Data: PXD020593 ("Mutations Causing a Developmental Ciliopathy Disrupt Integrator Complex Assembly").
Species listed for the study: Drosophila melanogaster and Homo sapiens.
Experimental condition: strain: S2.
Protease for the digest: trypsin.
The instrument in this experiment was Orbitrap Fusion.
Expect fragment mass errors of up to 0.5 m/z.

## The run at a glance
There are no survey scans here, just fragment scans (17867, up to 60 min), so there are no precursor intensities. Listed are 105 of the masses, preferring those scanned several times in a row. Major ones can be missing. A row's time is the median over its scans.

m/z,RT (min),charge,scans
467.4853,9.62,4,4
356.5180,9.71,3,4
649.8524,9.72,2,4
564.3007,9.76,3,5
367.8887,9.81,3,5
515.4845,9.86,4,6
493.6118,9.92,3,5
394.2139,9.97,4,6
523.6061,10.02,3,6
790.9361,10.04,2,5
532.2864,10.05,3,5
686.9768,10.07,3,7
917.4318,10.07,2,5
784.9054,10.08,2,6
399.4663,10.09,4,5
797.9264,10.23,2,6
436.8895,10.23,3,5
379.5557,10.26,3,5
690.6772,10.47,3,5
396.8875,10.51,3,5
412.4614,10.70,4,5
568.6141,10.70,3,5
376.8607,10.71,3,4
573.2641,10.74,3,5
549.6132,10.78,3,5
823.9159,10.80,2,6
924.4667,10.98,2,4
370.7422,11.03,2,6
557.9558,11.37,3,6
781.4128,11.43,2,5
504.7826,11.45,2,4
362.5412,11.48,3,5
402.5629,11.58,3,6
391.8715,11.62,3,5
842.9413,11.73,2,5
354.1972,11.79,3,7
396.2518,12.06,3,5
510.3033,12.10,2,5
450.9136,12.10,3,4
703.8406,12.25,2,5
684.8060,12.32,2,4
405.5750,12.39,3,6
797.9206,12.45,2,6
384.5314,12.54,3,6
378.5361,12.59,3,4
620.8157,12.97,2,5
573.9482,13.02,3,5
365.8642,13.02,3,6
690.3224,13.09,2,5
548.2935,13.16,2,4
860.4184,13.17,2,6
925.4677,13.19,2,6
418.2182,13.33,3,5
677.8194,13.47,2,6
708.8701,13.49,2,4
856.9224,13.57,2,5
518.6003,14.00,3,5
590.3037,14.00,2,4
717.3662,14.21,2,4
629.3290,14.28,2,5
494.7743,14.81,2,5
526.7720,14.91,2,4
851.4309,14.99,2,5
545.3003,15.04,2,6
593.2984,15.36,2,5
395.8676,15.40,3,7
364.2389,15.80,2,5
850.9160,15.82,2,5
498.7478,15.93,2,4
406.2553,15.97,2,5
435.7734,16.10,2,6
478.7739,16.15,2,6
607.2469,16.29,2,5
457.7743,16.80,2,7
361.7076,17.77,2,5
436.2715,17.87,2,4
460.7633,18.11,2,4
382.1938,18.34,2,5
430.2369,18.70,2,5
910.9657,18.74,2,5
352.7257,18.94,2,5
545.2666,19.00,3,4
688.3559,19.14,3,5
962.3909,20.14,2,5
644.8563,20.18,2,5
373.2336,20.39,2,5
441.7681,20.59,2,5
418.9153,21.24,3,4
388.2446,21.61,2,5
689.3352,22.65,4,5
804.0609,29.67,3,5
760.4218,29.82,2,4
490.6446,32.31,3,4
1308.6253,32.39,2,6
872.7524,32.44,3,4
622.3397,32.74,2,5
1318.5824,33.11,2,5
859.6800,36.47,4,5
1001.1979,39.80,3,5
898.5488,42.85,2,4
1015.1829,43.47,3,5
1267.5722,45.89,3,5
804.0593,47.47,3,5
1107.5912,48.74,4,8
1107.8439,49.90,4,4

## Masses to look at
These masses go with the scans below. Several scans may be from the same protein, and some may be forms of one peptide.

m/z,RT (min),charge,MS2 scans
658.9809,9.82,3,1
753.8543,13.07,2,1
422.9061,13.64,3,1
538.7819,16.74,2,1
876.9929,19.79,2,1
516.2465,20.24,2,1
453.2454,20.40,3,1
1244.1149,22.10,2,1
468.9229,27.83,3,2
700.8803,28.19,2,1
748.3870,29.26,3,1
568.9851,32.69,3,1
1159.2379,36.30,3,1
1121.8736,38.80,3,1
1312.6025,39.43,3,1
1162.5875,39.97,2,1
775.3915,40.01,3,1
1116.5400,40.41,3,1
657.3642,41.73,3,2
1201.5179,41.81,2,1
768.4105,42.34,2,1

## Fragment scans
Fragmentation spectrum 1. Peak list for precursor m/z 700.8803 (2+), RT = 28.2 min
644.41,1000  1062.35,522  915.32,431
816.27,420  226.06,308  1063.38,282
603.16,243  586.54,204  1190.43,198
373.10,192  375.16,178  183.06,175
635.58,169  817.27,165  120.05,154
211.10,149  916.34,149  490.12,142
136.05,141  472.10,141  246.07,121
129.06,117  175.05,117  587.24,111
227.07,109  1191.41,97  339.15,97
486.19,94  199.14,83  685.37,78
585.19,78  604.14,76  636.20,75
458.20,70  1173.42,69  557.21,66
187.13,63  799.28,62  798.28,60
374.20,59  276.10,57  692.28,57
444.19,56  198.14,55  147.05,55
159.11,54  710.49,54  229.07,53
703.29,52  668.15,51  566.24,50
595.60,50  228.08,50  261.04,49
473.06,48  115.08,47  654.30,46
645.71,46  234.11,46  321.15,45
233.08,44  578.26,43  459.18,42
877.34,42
Candidates, best first:
  LPQFVNVLDEAR - firm, 99%
Identified fragments: 120.05: immonium F, 175.05: y1, 183.06: a2, 211.10: b2, 229.07: y2-NH3, 246.07: y2, 321.15: b3-H2O, 339.15: b3, 375.16: y3, 472.10: y4-H2O, 486.19: b4, 490.12: y4, 557.21: a5, 595.60: y10++, 603.16: y5, 604.14: y5 M+1, 644.41: y11++, 799.28: y7-NH3, 816.27: y7, 817.27: y7 M+1, 915.32: y8, 916.34: y8 M+1, 1062.35: y9, 1063.38: y9 M+1, 1173.42: y10-NH3, 1190.43: y10, 1191.41: y10 M+1

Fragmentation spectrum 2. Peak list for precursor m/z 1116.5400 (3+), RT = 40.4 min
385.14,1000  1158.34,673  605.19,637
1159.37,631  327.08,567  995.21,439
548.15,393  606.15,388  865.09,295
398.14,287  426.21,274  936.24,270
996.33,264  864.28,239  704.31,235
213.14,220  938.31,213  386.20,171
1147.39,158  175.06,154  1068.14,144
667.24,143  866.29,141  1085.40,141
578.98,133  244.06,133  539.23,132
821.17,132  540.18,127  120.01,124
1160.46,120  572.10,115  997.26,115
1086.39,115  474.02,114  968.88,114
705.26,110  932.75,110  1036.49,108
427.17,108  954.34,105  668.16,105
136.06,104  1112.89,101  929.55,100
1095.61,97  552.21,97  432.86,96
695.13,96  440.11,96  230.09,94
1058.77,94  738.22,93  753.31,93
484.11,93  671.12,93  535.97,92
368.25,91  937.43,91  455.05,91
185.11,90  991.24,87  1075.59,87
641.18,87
Candidates, best first:
  VLNVLQSTVMAFDTVNEDNVYMC[+57.0215]VGYPLR - firm, 99%
Identified fragments: 120.01: immonium F, 136.06: immonium Y, 175.06: y1, 185.11: a2, 213.14: b2, 327.08: b3, 385.14: y3, 386.20: y3 M+1, 398.14: a4, 426.21: b4, 427.17: b4 M+1, 539.23: b5, 548.15: y4, 605.19: y5, 667.24: b6, 704.31: y6, 705.26: y6 M+1, 864.28: y7, 954.34: b9, 995.21: y8, 996.33: y8 M+1, 1085.40: b10, 1086.39: b10 M+1, 1095.61: b20++, 1158.34: y9

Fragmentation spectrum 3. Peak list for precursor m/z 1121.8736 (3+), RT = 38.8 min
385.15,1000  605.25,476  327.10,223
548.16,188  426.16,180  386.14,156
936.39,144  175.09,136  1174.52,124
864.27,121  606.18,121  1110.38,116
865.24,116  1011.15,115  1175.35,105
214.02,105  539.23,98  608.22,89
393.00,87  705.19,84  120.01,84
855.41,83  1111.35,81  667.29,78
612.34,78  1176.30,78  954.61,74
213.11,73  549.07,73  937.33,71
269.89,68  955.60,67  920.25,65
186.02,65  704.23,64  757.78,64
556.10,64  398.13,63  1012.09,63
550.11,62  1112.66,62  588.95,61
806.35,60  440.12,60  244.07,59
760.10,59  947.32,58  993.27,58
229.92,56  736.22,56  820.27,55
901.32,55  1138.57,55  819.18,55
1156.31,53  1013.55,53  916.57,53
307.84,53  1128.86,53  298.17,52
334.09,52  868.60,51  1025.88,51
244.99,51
Relative to scan 2, this peptide measures about 16.00 Da heavier. The peaks in common include that scan's b5, b6, y1, y3, y4, y5, y6 and y7. Shifted by that mass: that scan's y9 to 1174.52.
Candidates, best first:
  VLNVLQSTVMAFDTVNEDNVYM[+15.9949]C[+57.0215]VGYPLR - firm, 99%
Identified fragments: 120.01: immonium F, 175.09: y1, 213.11: b2, 327.10: b3, 385.15: y3, 386.14: y3 M+1, 398.13: a4, 426.16: b4, 539.23: b5, 548.16: y4, 549.07: y4 M+1, 605.25: y5, 606.18: y5 M+1, 667.29: b6, 704.23: y6, 855.41: b8, 864.27: y7, 936.39: b9-H2O, 937.33: b9-H2O M+1, 1138.57: b11-H2O, 1174.52: y9, 1175.35: y9 M+1

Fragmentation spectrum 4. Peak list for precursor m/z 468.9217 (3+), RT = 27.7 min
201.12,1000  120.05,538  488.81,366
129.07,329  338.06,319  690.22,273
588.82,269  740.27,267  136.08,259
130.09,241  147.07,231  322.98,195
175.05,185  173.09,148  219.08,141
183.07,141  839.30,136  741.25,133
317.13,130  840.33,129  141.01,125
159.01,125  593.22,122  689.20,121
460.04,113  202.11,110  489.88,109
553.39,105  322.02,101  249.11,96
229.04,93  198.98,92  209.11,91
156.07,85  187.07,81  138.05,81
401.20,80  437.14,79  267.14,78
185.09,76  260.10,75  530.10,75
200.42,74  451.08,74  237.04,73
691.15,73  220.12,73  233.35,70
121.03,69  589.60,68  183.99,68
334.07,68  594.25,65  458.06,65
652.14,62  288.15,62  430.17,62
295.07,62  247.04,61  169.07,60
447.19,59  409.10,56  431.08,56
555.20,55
Candidates, best first:
  DLAEHVFYLGLK - firm, 99%
Identified fragments: 120.05: immonium F, 129.07: y1-H2O, 136.08: immonium Y, 147.07: y1, 159.01: y3++, 201.12: a2, 229.04: b2, 260.10: y2, 317.13: y3, 430.17: y4, 488.81: y8++, 553.39: y9++, 588.82: y10++, 593.22: y5, 740.27: y6, 741.25: y6 M+1, 839.30: y7

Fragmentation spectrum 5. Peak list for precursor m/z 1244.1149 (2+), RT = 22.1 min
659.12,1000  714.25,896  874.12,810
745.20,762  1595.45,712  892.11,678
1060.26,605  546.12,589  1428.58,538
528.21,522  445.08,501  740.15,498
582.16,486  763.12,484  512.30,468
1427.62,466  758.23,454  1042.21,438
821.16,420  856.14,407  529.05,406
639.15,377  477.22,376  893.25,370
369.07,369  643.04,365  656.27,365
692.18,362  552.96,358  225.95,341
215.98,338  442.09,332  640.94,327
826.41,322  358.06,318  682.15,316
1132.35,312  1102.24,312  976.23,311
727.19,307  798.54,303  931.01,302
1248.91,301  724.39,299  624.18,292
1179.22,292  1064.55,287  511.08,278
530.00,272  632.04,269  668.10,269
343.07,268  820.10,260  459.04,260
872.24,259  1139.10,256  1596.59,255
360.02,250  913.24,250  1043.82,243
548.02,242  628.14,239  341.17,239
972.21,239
Candidates, best first:
  AEGSGPTYEPAPPTPTLATTASATAK - good, 90%
Identified fragments: 459.04: y5-H2O, 477.22: y5, 548.02: y6, 582.16: b7-H2O, 632.04: y7-NH3, 714.25: y15++, 745.20: b8-H2O, 763.12: b8, 798.54: y17++, 821.16: y9, 874.12: b9-H2O, 892.11: b9, 893.25: b9 M+1, 972.21: b10-NH3, 1042.21: b11-H2O, 1043.82: y21++, 1060.26: b11, 1132.35: y12, 1139.10: b12-H2O, 1427.62: y15, 1595.45: y17, 1596.59: y17 M+1

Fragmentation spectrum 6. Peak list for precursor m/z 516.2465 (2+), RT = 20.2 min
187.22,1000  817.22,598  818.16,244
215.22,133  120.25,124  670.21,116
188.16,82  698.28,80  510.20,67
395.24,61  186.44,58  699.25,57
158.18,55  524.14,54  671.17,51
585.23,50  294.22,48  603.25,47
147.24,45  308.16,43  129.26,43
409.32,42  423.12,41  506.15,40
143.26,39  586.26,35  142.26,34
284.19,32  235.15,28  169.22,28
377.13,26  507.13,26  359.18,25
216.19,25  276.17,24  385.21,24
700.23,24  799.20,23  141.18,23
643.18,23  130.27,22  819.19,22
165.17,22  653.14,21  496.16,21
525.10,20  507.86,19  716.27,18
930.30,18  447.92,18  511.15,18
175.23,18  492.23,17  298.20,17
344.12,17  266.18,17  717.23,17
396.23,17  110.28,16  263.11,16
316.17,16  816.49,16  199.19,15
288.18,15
Candidates, best first:
  TIFC[+57.0215]DTFK - firm, 99%
Identified fragments: 120.25: immonium F, 147.24: y1, 187.22: a2, 215.22: b2, 276.17: y2-H2O, 294.22: y2, 395.24: y3, 396.23: y3 M+1, 409.32: y6++, 510.20: y4, 511.15: y4 M+1, 670.21: y5, 671.17: y5 M+1, 817.22: y6, 818.16: y6 M+1

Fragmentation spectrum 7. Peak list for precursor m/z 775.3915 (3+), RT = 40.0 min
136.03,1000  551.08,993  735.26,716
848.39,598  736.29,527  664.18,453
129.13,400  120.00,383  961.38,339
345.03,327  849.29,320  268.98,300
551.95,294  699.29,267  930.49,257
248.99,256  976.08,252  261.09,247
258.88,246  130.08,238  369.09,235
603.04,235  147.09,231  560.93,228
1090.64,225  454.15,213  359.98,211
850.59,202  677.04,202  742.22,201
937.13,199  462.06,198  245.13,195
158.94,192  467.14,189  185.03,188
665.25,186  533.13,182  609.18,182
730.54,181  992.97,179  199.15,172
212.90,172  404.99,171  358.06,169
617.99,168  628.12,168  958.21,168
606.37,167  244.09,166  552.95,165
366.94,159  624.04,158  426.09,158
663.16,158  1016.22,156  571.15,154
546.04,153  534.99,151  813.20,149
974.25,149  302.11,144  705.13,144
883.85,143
Candidates, best first:
  TQDSEINGFIEELIALPSGYK - firm, 99%
Identified fragments: 120.00: immonium F, 136.03: immonium Y, 147.09: y1, 212.90: b2-NH3, 345.03: b3, 366.94: y3, 454.15: y4, 533.13: y5-H2O or a5, 546.04: y10++, 551.08: y5, 551.95: y5 M+1, 560.93: b5, 617.99: b11++, 664.18: y6, 665.25: y6 M+1, 735.26: y7, 848.39: y8, 849.29: y8 M+1, 961.38: y9, 974.25: b9-H2O, 1090.64: y10

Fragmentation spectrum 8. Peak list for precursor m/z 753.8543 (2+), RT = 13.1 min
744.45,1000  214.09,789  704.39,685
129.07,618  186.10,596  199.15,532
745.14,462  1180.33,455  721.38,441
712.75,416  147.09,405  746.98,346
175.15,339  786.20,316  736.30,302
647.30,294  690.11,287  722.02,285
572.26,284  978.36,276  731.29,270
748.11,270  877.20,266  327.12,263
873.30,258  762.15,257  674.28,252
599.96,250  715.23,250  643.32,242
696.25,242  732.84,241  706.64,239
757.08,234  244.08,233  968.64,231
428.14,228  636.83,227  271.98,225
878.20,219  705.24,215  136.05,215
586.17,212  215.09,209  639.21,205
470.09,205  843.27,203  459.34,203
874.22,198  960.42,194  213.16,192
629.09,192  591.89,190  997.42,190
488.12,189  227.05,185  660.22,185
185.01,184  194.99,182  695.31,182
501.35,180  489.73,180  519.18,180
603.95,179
Candidates, best first:
  NVITTTN[+0.9840]GADTENR - firm, 98%
Identified fragments: 175.15: y1, 186.10: a2, 214.09: b2, 271.98: y2-NH3, 327.12: b3, 428.14: b4, 489.73: y9++, 519.18: y4, 647.30: y12++, 744.45: p-H2O++, 762.15: y7, 873.30: b9, 877.20: y8, 978.36: y9, 1180.33: y11

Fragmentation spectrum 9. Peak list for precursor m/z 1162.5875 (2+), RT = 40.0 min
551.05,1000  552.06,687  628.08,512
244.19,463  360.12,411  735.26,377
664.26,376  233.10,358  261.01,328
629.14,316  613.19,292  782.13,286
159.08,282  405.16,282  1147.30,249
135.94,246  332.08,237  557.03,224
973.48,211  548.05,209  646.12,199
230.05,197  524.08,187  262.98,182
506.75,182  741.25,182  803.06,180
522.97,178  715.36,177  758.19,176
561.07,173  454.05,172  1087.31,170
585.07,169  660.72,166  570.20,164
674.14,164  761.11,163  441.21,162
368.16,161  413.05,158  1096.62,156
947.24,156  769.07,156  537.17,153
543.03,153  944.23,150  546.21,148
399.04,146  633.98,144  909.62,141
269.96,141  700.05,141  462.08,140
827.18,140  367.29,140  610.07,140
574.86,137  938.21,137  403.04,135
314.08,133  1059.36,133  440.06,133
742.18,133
The same neutral mass as scan 7, in a different charge state and at about the same time. Shared peaks include scan 7's b5, y3, y4, y5, y6 and y7.
Candidates, best first:
  TQDSEINGFIEELIALPSGYK - firm, 99%
Identified fragments: 135.94: immonium Y, 230.05: b2, 367.29: y3, 454.05: y4, 543.03: b5-H2O, 551.05: y5, 561.07: b5, 646.12: a6 or y6-H2O, 664.26: y6, 674.14: b6, 735.26: y7, 769.07: y14++, 827.18: b8-H2O, 1087.31: b10-H2O

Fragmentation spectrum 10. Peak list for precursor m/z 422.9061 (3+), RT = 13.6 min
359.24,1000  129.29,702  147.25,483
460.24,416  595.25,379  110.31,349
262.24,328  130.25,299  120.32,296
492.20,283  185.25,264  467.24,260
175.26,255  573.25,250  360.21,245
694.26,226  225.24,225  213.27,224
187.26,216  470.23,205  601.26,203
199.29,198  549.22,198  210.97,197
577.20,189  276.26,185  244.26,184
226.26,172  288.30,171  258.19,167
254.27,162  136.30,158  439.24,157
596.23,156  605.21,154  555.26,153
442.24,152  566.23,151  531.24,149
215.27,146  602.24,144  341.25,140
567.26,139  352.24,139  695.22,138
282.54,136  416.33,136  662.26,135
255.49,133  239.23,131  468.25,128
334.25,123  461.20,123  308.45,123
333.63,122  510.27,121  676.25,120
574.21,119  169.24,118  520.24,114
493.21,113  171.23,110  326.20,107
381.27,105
Candidates, best first:
  LTHSVGVLTPDK - good, 90%
  KFISEIISSSR - speculative, 5%
The fragments do not clearly separate these candidates.
Identified fragments, assuming the first: 110.31: immonium H, 147.25: y1, 215.27: b2, 262.24: y2, 352.24: b3, 359.24: y3, 360.21: y3 M+1, 439.24: b4, 460.24: y4, 461.20: y4 M+1, 520.24: b5-H2O, 573.25: y5, 574.21: y5 M+1, 595.25: b6, 596.23: b6 M+1, 694.26: b7

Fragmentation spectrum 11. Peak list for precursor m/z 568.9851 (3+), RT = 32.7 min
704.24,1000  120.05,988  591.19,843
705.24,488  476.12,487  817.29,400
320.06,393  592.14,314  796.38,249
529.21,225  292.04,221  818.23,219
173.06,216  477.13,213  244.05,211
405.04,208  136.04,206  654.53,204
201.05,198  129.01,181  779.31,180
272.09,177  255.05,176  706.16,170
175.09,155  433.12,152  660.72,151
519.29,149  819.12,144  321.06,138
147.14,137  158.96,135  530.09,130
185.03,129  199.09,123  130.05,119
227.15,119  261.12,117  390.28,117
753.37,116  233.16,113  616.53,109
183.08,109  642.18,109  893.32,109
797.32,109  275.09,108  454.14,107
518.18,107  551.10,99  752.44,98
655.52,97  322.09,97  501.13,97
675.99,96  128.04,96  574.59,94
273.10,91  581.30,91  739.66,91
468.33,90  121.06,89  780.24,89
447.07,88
Candidates, best first:
  ISALEWLIHLPEQR - good, 90%
Identified fragments: 158.96: immonium W, 173.06: a2, 175.09: y1, 183.08: b2-H2O, 201.05: b2, 272.09: b3, 390.28: y6++, 529.21: y4, 642.18: y5, 660.72: y10++, 753.37: y12++, 779.31: y6, 780.24: y6 M+1, 796.38: y13++

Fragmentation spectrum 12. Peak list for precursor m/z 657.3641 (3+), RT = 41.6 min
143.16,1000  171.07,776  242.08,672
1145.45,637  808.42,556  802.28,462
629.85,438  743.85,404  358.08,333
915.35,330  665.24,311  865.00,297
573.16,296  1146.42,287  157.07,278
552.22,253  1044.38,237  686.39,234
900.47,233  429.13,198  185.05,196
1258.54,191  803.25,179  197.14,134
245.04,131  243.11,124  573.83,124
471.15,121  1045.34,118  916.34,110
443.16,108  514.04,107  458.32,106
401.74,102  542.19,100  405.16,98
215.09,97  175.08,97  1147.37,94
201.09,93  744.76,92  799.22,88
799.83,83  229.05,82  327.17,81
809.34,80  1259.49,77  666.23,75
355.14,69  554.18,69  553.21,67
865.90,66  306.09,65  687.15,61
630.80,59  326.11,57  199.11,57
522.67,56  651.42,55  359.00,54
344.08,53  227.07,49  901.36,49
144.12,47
Candidates, best first:
  GLALEDIITELHLFVMR - firm, 99%
Identified fragments: 171.07: b2, 175.08: y1, 242.08: b3, 306.09: y2, 355.14: b4, 401.74: y6++, 405.16: y3, 458.32: y7++, 522.67: y8++, 552.22: y4, 553.21: y4 M+1, 573.16: y9++, 629.85: y10++, 651.42: p-H2O+++, 665.24: y5, 666.23: y5 M+1, 686.39: y11++, 743.85: y12++, 802.28: y6, 803.25: y6 M+1, 808.42: y13++, 865.00: y14++, 900.47: y15++, 915.35: y7, 916.34: y7 M+1, 1044.38: y8, 1045.34: y8 M+1, 1145.45: y9, 1146.42: y9 M+1, 1258.54: y10, 1259.49: y10 M+1

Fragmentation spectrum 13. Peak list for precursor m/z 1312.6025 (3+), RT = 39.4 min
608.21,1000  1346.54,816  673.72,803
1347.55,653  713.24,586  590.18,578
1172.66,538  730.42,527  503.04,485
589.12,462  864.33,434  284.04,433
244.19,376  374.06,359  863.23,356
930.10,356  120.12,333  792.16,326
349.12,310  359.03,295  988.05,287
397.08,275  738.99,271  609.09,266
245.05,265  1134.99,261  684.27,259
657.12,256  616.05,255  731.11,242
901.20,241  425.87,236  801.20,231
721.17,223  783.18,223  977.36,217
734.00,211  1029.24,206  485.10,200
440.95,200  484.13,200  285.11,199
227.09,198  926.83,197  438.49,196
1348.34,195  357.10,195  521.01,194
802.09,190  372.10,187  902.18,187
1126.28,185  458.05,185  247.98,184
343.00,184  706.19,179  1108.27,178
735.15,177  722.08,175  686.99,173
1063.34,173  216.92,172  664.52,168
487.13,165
Candidates, best first:
  MVQDDPEDQENQAVDEEELDFLPADLSAAISTATTK - good, 90%
Identified fragments: 120.12: immonium F, 247.98: y2, 349.12: y3, 359.03: b3, 521.01: y5, 589.12: b5, 590.18: y6-H2O or y12++, 608.21: y6, 609.09: y6 M+1, 673.72: y14++, 721.17: y7, 730.42: y15++, 792.16: y8, 863.23: y9, 930.10: b8, 1063.34: y11, 1108.27: b19++, 1346.54: y14, 1347.55: y14 M+1

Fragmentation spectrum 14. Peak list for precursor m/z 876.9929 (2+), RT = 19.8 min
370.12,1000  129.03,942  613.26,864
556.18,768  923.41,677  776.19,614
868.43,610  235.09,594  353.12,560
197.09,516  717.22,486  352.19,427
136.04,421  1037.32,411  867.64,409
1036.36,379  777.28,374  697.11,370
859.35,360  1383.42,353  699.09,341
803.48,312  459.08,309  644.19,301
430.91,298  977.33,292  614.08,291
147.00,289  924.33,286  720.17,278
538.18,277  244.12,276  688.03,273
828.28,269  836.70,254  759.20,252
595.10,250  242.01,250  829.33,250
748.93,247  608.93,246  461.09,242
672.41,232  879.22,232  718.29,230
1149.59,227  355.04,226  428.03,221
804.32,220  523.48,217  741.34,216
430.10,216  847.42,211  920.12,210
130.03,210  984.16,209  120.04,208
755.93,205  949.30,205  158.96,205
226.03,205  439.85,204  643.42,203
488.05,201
Candidates, best first:
  KQLPHLLFYGPPGTGK - firm, 99%
Identified fragments: 120.04: immonium F, 129.03: y1-H2O, 136.04: immonium Y, 147.00: y1, 352.19: b3-H2O, 353.12: b3-NH3, 370.12: b3, 459.08: y5, 538.18: y6-H2O, 556.18: y6, 595.10: y7-H2O, 613.26: y7, 614.08: y7 M+1, 644.19: y12++, 717.22: b6, 718.29: b6 M+1, 748.93: y14++, 759.20: y8-NH3, 776.19: y8, 777.28: y8 M+1, 867.64: p-H2O++, 923.41: y9, 924.33: y9 M+1, 977.33: b8, 1036.36: y10, 1149.59: y11, 1383.42: y13

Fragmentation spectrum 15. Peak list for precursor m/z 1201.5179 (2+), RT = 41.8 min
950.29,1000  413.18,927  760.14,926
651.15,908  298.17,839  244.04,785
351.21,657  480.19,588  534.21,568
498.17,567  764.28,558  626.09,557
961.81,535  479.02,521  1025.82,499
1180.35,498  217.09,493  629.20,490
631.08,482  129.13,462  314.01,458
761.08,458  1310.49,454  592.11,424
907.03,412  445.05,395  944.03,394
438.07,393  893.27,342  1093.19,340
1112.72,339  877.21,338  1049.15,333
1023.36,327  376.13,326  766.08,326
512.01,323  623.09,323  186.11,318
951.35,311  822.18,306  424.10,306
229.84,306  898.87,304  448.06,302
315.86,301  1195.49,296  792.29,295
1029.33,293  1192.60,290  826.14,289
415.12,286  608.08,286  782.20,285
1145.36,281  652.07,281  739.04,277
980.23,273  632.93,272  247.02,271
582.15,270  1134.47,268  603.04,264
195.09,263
Candidates, best first:
  MDTDPAEFWEMVGELGDGAFGK - firm, 99%
Identified fragments: 247.02: b2, 351.21: y3, 479.02: y5, 582.15: y12-H2O++ or y12-NH3++, 603.04: a6, 631.08: b6, 651.15: y7, 652.07: y7 M+1, 760.14: b7, 761.08: b7 M+1, 764.28: y8, 893.27: y9, 950.29: y10, 951.35: y10 M+1, 1093.19: b9, 1180.35: y12, 1192.60: p-H2O++

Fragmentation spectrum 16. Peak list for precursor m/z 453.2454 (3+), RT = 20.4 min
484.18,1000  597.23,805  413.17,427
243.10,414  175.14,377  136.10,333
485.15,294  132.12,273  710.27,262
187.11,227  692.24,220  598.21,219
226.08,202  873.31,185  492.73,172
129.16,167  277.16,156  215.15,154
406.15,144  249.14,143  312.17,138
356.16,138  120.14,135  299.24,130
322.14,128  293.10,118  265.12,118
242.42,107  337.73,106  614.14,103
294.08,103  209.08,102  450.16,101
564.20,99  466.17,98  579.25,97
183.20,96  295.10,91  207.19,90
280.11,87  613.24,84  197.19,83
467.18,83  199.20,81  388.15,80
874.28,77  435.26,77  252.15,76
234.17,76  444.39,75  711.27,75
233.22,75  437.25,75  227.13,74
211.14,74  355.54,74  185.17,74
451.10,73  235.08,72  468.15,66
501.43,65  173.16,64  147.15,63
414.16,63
Candidates, best first:
  NQLEYLLATHR - firm, 99%
Identified fragments: 136.10: immonium Y, 175.14: y1, 207.19: y3++, 215.15: a2, 226.08: b2-NH3, 243.10: b2, 299.24: y5++, 312.17: y2, 355.54: y6++, 356.16: b3, 413.17: y3, 414.16: y3 M+1, 437.25: y7++, 466.17: y4-H2O, 484.18: y4, 597.23: y5, 598.21: y5 M+1, 710.27: y6, 711.27: y6 M+1, 873.31: y7

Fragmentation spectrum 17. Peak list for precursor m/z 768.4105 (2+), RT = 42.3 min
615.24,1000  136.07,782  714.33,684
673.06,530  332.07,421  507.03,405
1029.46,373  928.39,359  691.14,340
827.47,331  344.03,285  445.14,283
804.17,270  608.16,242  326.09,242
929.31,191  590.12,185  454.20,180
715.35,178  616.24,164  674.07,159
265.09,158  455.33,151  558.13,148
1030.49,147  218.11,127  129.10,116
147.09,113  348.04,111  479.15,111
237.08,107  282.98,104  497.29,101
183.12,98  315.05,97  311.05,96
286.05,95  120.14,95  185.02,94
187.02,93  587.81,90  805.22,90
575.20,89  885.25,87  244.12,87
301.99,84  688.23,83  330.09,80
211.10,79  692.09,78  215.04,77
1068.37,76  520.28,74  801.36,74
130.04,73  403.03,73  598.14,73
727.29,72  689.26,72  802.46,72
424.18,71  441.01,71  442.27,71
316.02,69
Candidates, best first: unassigned

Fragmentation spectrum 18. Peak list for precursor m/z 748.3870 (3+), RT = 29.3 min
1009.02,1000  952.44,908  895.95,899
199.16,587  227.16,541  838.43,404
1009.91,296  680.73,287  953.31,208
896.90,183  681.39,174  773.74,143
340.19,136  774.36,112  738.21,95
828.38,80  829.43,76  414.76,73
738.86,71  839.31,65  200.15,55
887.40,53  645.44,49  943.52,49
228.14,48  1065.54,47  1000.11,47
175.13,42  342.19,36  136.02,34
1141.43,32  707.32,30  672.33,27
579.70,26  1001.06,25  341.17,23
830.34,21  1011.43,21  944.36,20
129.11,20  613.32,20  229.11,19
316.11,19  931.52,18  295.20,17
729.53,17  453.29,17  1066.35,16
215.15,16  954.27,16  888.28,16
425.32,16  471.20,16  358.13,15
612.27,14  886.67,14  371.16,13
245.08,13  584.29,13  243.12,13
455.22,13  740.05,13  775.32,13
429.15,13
Candidates, best first:
  LIILDEADAMTNDAQNALRR - firm, 99%
Identified fragments: 175.13: y1, 199.16: a2, 227.16: b2, 340.19: b3, 414.76: y7++, 579.70: y10++, 645.44: y11++, 680.73: y12++, 738.21: y13++, 773.74: y14++, 828.38: y7, 838.43: y15++, 895.95: y16++, 943.52: y8, 944.36: y8 M+1, 952.44: y17++, 1000.11: y18-H2O++, 1009.02: y18++, 1065.54: y19++

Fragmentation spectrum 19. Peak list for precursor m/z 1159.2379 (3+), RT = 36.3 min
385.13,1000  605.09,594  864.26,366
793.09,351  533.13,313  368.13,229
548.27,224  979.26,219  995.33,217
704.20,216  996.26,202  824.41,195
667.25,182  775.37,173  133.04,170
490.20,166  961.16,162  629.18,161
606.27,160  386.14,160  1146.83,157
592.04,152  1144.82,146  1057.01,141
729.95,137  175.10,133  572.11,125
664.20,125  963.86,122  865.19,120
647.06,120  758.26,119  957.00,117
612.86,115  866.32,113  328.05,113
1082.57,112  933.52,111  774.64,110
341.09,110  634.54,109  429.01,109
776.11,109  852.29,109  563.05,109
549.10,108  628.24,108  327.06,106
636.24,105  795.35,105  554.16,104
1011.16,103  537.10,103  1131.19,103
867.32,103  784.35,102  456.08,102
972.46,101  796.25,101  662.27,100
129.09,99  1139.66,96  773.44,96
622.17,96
Compared with scan 2, this peptide measures about 128.09 Da heavier. Shared peaks include that scan's y1, y3, y4, y5, y6, y7 and y8. Shifted by that mass: scan 2's b2 to 341.09 (b3 here), b4 to 554.16 (b5 here), b5 to 667.25 (b6 here), b6 to 795.35 (b7 here), b9 to 1082.57 (b10 here).
Candidates, best first:
  KVLNVLQSTVMAFDTVNEDNVYMC[+57.0215]VGYPLR - firm, 99%
Identified fragments: 175.10: y1, 341.09: b3, 385.13: y3, 386.14: y3 M+1, 548.27: y4, 549.10: y4 M+1, 554.16: b5, 605.09: y5, 606.27: y5 M+1, 629.18: y10++, 667.25: b6, 704.20: y6, 795.35: b7, 824.41: b15++, 864.26: y7, 865.19: y7 M+1, 995.33: y8, 1082.57: b10

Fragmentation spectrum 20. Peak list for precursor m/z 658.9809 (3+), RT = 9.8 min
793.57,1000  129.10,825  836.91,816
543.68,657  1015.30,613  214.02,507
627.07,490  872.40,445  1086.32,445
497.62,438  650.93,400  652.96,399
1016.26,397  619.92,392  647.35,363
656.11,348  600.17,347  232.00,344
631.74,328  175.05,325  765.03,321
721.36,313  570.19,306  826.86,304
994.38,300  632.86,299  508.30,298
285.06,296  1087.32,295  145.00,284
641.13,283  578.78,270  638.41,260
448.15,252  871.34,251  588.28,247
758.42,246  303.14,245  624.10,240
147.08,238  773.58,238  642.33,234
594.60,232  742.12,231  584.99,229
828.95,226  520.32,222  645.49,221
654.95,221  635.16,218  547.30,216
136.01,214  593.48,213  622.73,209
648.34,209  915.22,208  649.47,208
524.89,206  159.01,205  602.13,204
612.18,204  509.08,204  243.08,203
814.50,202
Candidates, best first:
  SGSASGSGANLAGSNTHASSVR - firm, 99%
Identified fragments: 145.00: b2, 175.05: y1, 232.00: b3, 285.06: b4-H2O, 303.14: b4, 448.15: y4, 508.30: y10++, 543.68: y11++, 600.17: y12++, 652.96: p-H2O+++, 656.11: y6, 721.36: y15++, 765.03: y16++, 793.57: y17++, 836.91: y18++, 871.34: y8, 872.40: y19++, 1015.30: y10, 1016.26: y10 M+1, 1086.32: y11, 1087.32: y11 M+1

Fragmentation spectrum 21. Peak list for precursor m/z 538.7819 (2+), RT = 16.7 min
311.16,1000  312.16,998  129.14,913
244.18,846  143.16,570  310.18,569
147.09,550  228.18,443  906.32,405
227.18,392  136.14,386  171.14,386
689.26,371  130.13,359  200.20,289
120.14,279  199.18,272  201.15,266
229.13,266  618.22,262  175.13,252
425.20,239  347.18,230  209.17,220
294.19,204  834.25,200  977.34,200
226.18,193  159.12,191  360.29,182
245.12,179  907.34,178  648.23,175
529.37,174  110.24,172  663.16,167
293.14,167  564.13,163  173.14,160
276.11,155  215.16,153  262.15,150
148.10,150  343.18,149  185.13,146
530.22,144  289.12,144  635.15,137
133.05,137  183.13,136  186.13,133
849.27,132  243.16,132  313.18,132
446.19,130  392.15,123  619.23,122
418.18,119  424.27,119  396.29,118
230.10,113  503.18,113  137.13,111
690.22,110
Candidates, best first:
  VAGC[+57.0215]AGFAVPK - firm, 99%
Identified fragments: 120.14: immonium F, 129.14: y1-H2O, 143.16: a2, 147.09: y1, 171.14: b2, 200.20: a3, 226.18: y2-H2O, 228.18: b3, 244.18: y2, 310.18: y6++, 343.18: y3, 360.29: a4, 396.29: y4-H2O, 425.20: y8++, 618.22: y6, 619.23: y6 M+1, 663.16: b7, 689.26: y7, 690.22: y7 M+1, 849.27: y8, 906.32: y9, 907.34: y9 M+1, 977.34: y10

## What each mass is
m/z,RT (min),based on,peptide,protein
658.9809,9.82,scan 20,SGSASGSGANLAGSNTHASSVR,ken
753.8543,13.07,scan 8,NVITTTN[+0.9840]GADTENR,ken
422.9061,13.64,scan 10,LTHSVGVLTPDK,FI03247p (C5WLU7)
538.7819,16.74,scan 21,VAGC[+57.0215]AGFAVPK,kay-RA
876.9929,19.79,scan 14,KQLPHLLFYGPPGTGK,RfC3
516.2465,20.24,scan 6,TIFC[+57.0215]DTFK,RfC3
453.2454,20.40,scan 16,NQLEYLLATHR,kay-RA
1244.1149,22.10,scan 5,AEGSGPTYEPAPPTPTLATTASATAK,Nup44A
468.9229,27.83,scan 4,DLAEHVFYLGLK,RE36666p (Q9VMZ9)
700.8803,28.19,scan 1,LPQFVNVLDEAR,RE36666p (Q9VMZ9)
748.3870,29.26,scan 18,LIILDEADAMTNDAQNALRR,RfC3
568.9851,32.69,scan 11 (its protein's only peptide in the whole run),ISALEWLIHLPEQR,Nup107 (rests on one peptide)
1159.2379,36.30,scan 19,KVLNVLQSTVMAFDTVNEDNVYMC[+57.0215]VGYPLR,RfC3
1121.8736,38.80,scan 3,VLNVLQSTVMAFDTVNEDNVYM[+15.9949]C[+57.0215]VGYPLR,RfC3
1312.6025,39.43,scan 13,MVQDDPEDQENQAVDEEELDFLPADLSAAISTATTK,kay-RA
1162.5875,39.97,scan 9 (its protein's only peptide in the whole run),TQDSEINGFIEELIALPSGYK,FI01442p (A8E6I7) (rests on one peptide)
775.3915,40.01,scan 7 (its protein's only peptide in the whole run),TQDSEINGFIEELIALPSGYK,FI01442p (A8E6I7) (rests on one peptide)
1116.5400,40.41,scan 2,VLNVLQSTVMAFDTVNEDNVYMC[+57.0215]VGYPLR,RfC3
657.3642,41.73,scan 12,GLALEDIITELHLFVMR,RfC3
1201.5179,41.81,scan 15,MDTDPAEFWEMVGELGDGAFGK,Slik
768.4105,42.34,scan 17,unassigned,-

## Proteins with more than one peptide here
- Scans 1 and 4: 2 peptides of RE36666p (Dmel\CG1092, Q9VMZ9). These scans cover residues 287-298 and 361-372 of its 394 residues.
- Scans 2, 3, 6, 12, 14, 18 and 19: 6 peptides of Activator 1 subunit 5 (RfC3, Q9VKW3). These scans cover residues 42-57, 104-131, 206-235 and 266-282 of its 332 residues.
- Scans 8 and 20: 2 peptides of Transcription factor Ken (ken, O77459). These scans cover residues 477-498 and 553-566 of its 601 residues.
- Scans 13, 16 and 21: 3 peptides of LD16083p (kay-RA, C4JC86). These scans cover residues 30-65, 116-126 and 312-322 of its 595 residues.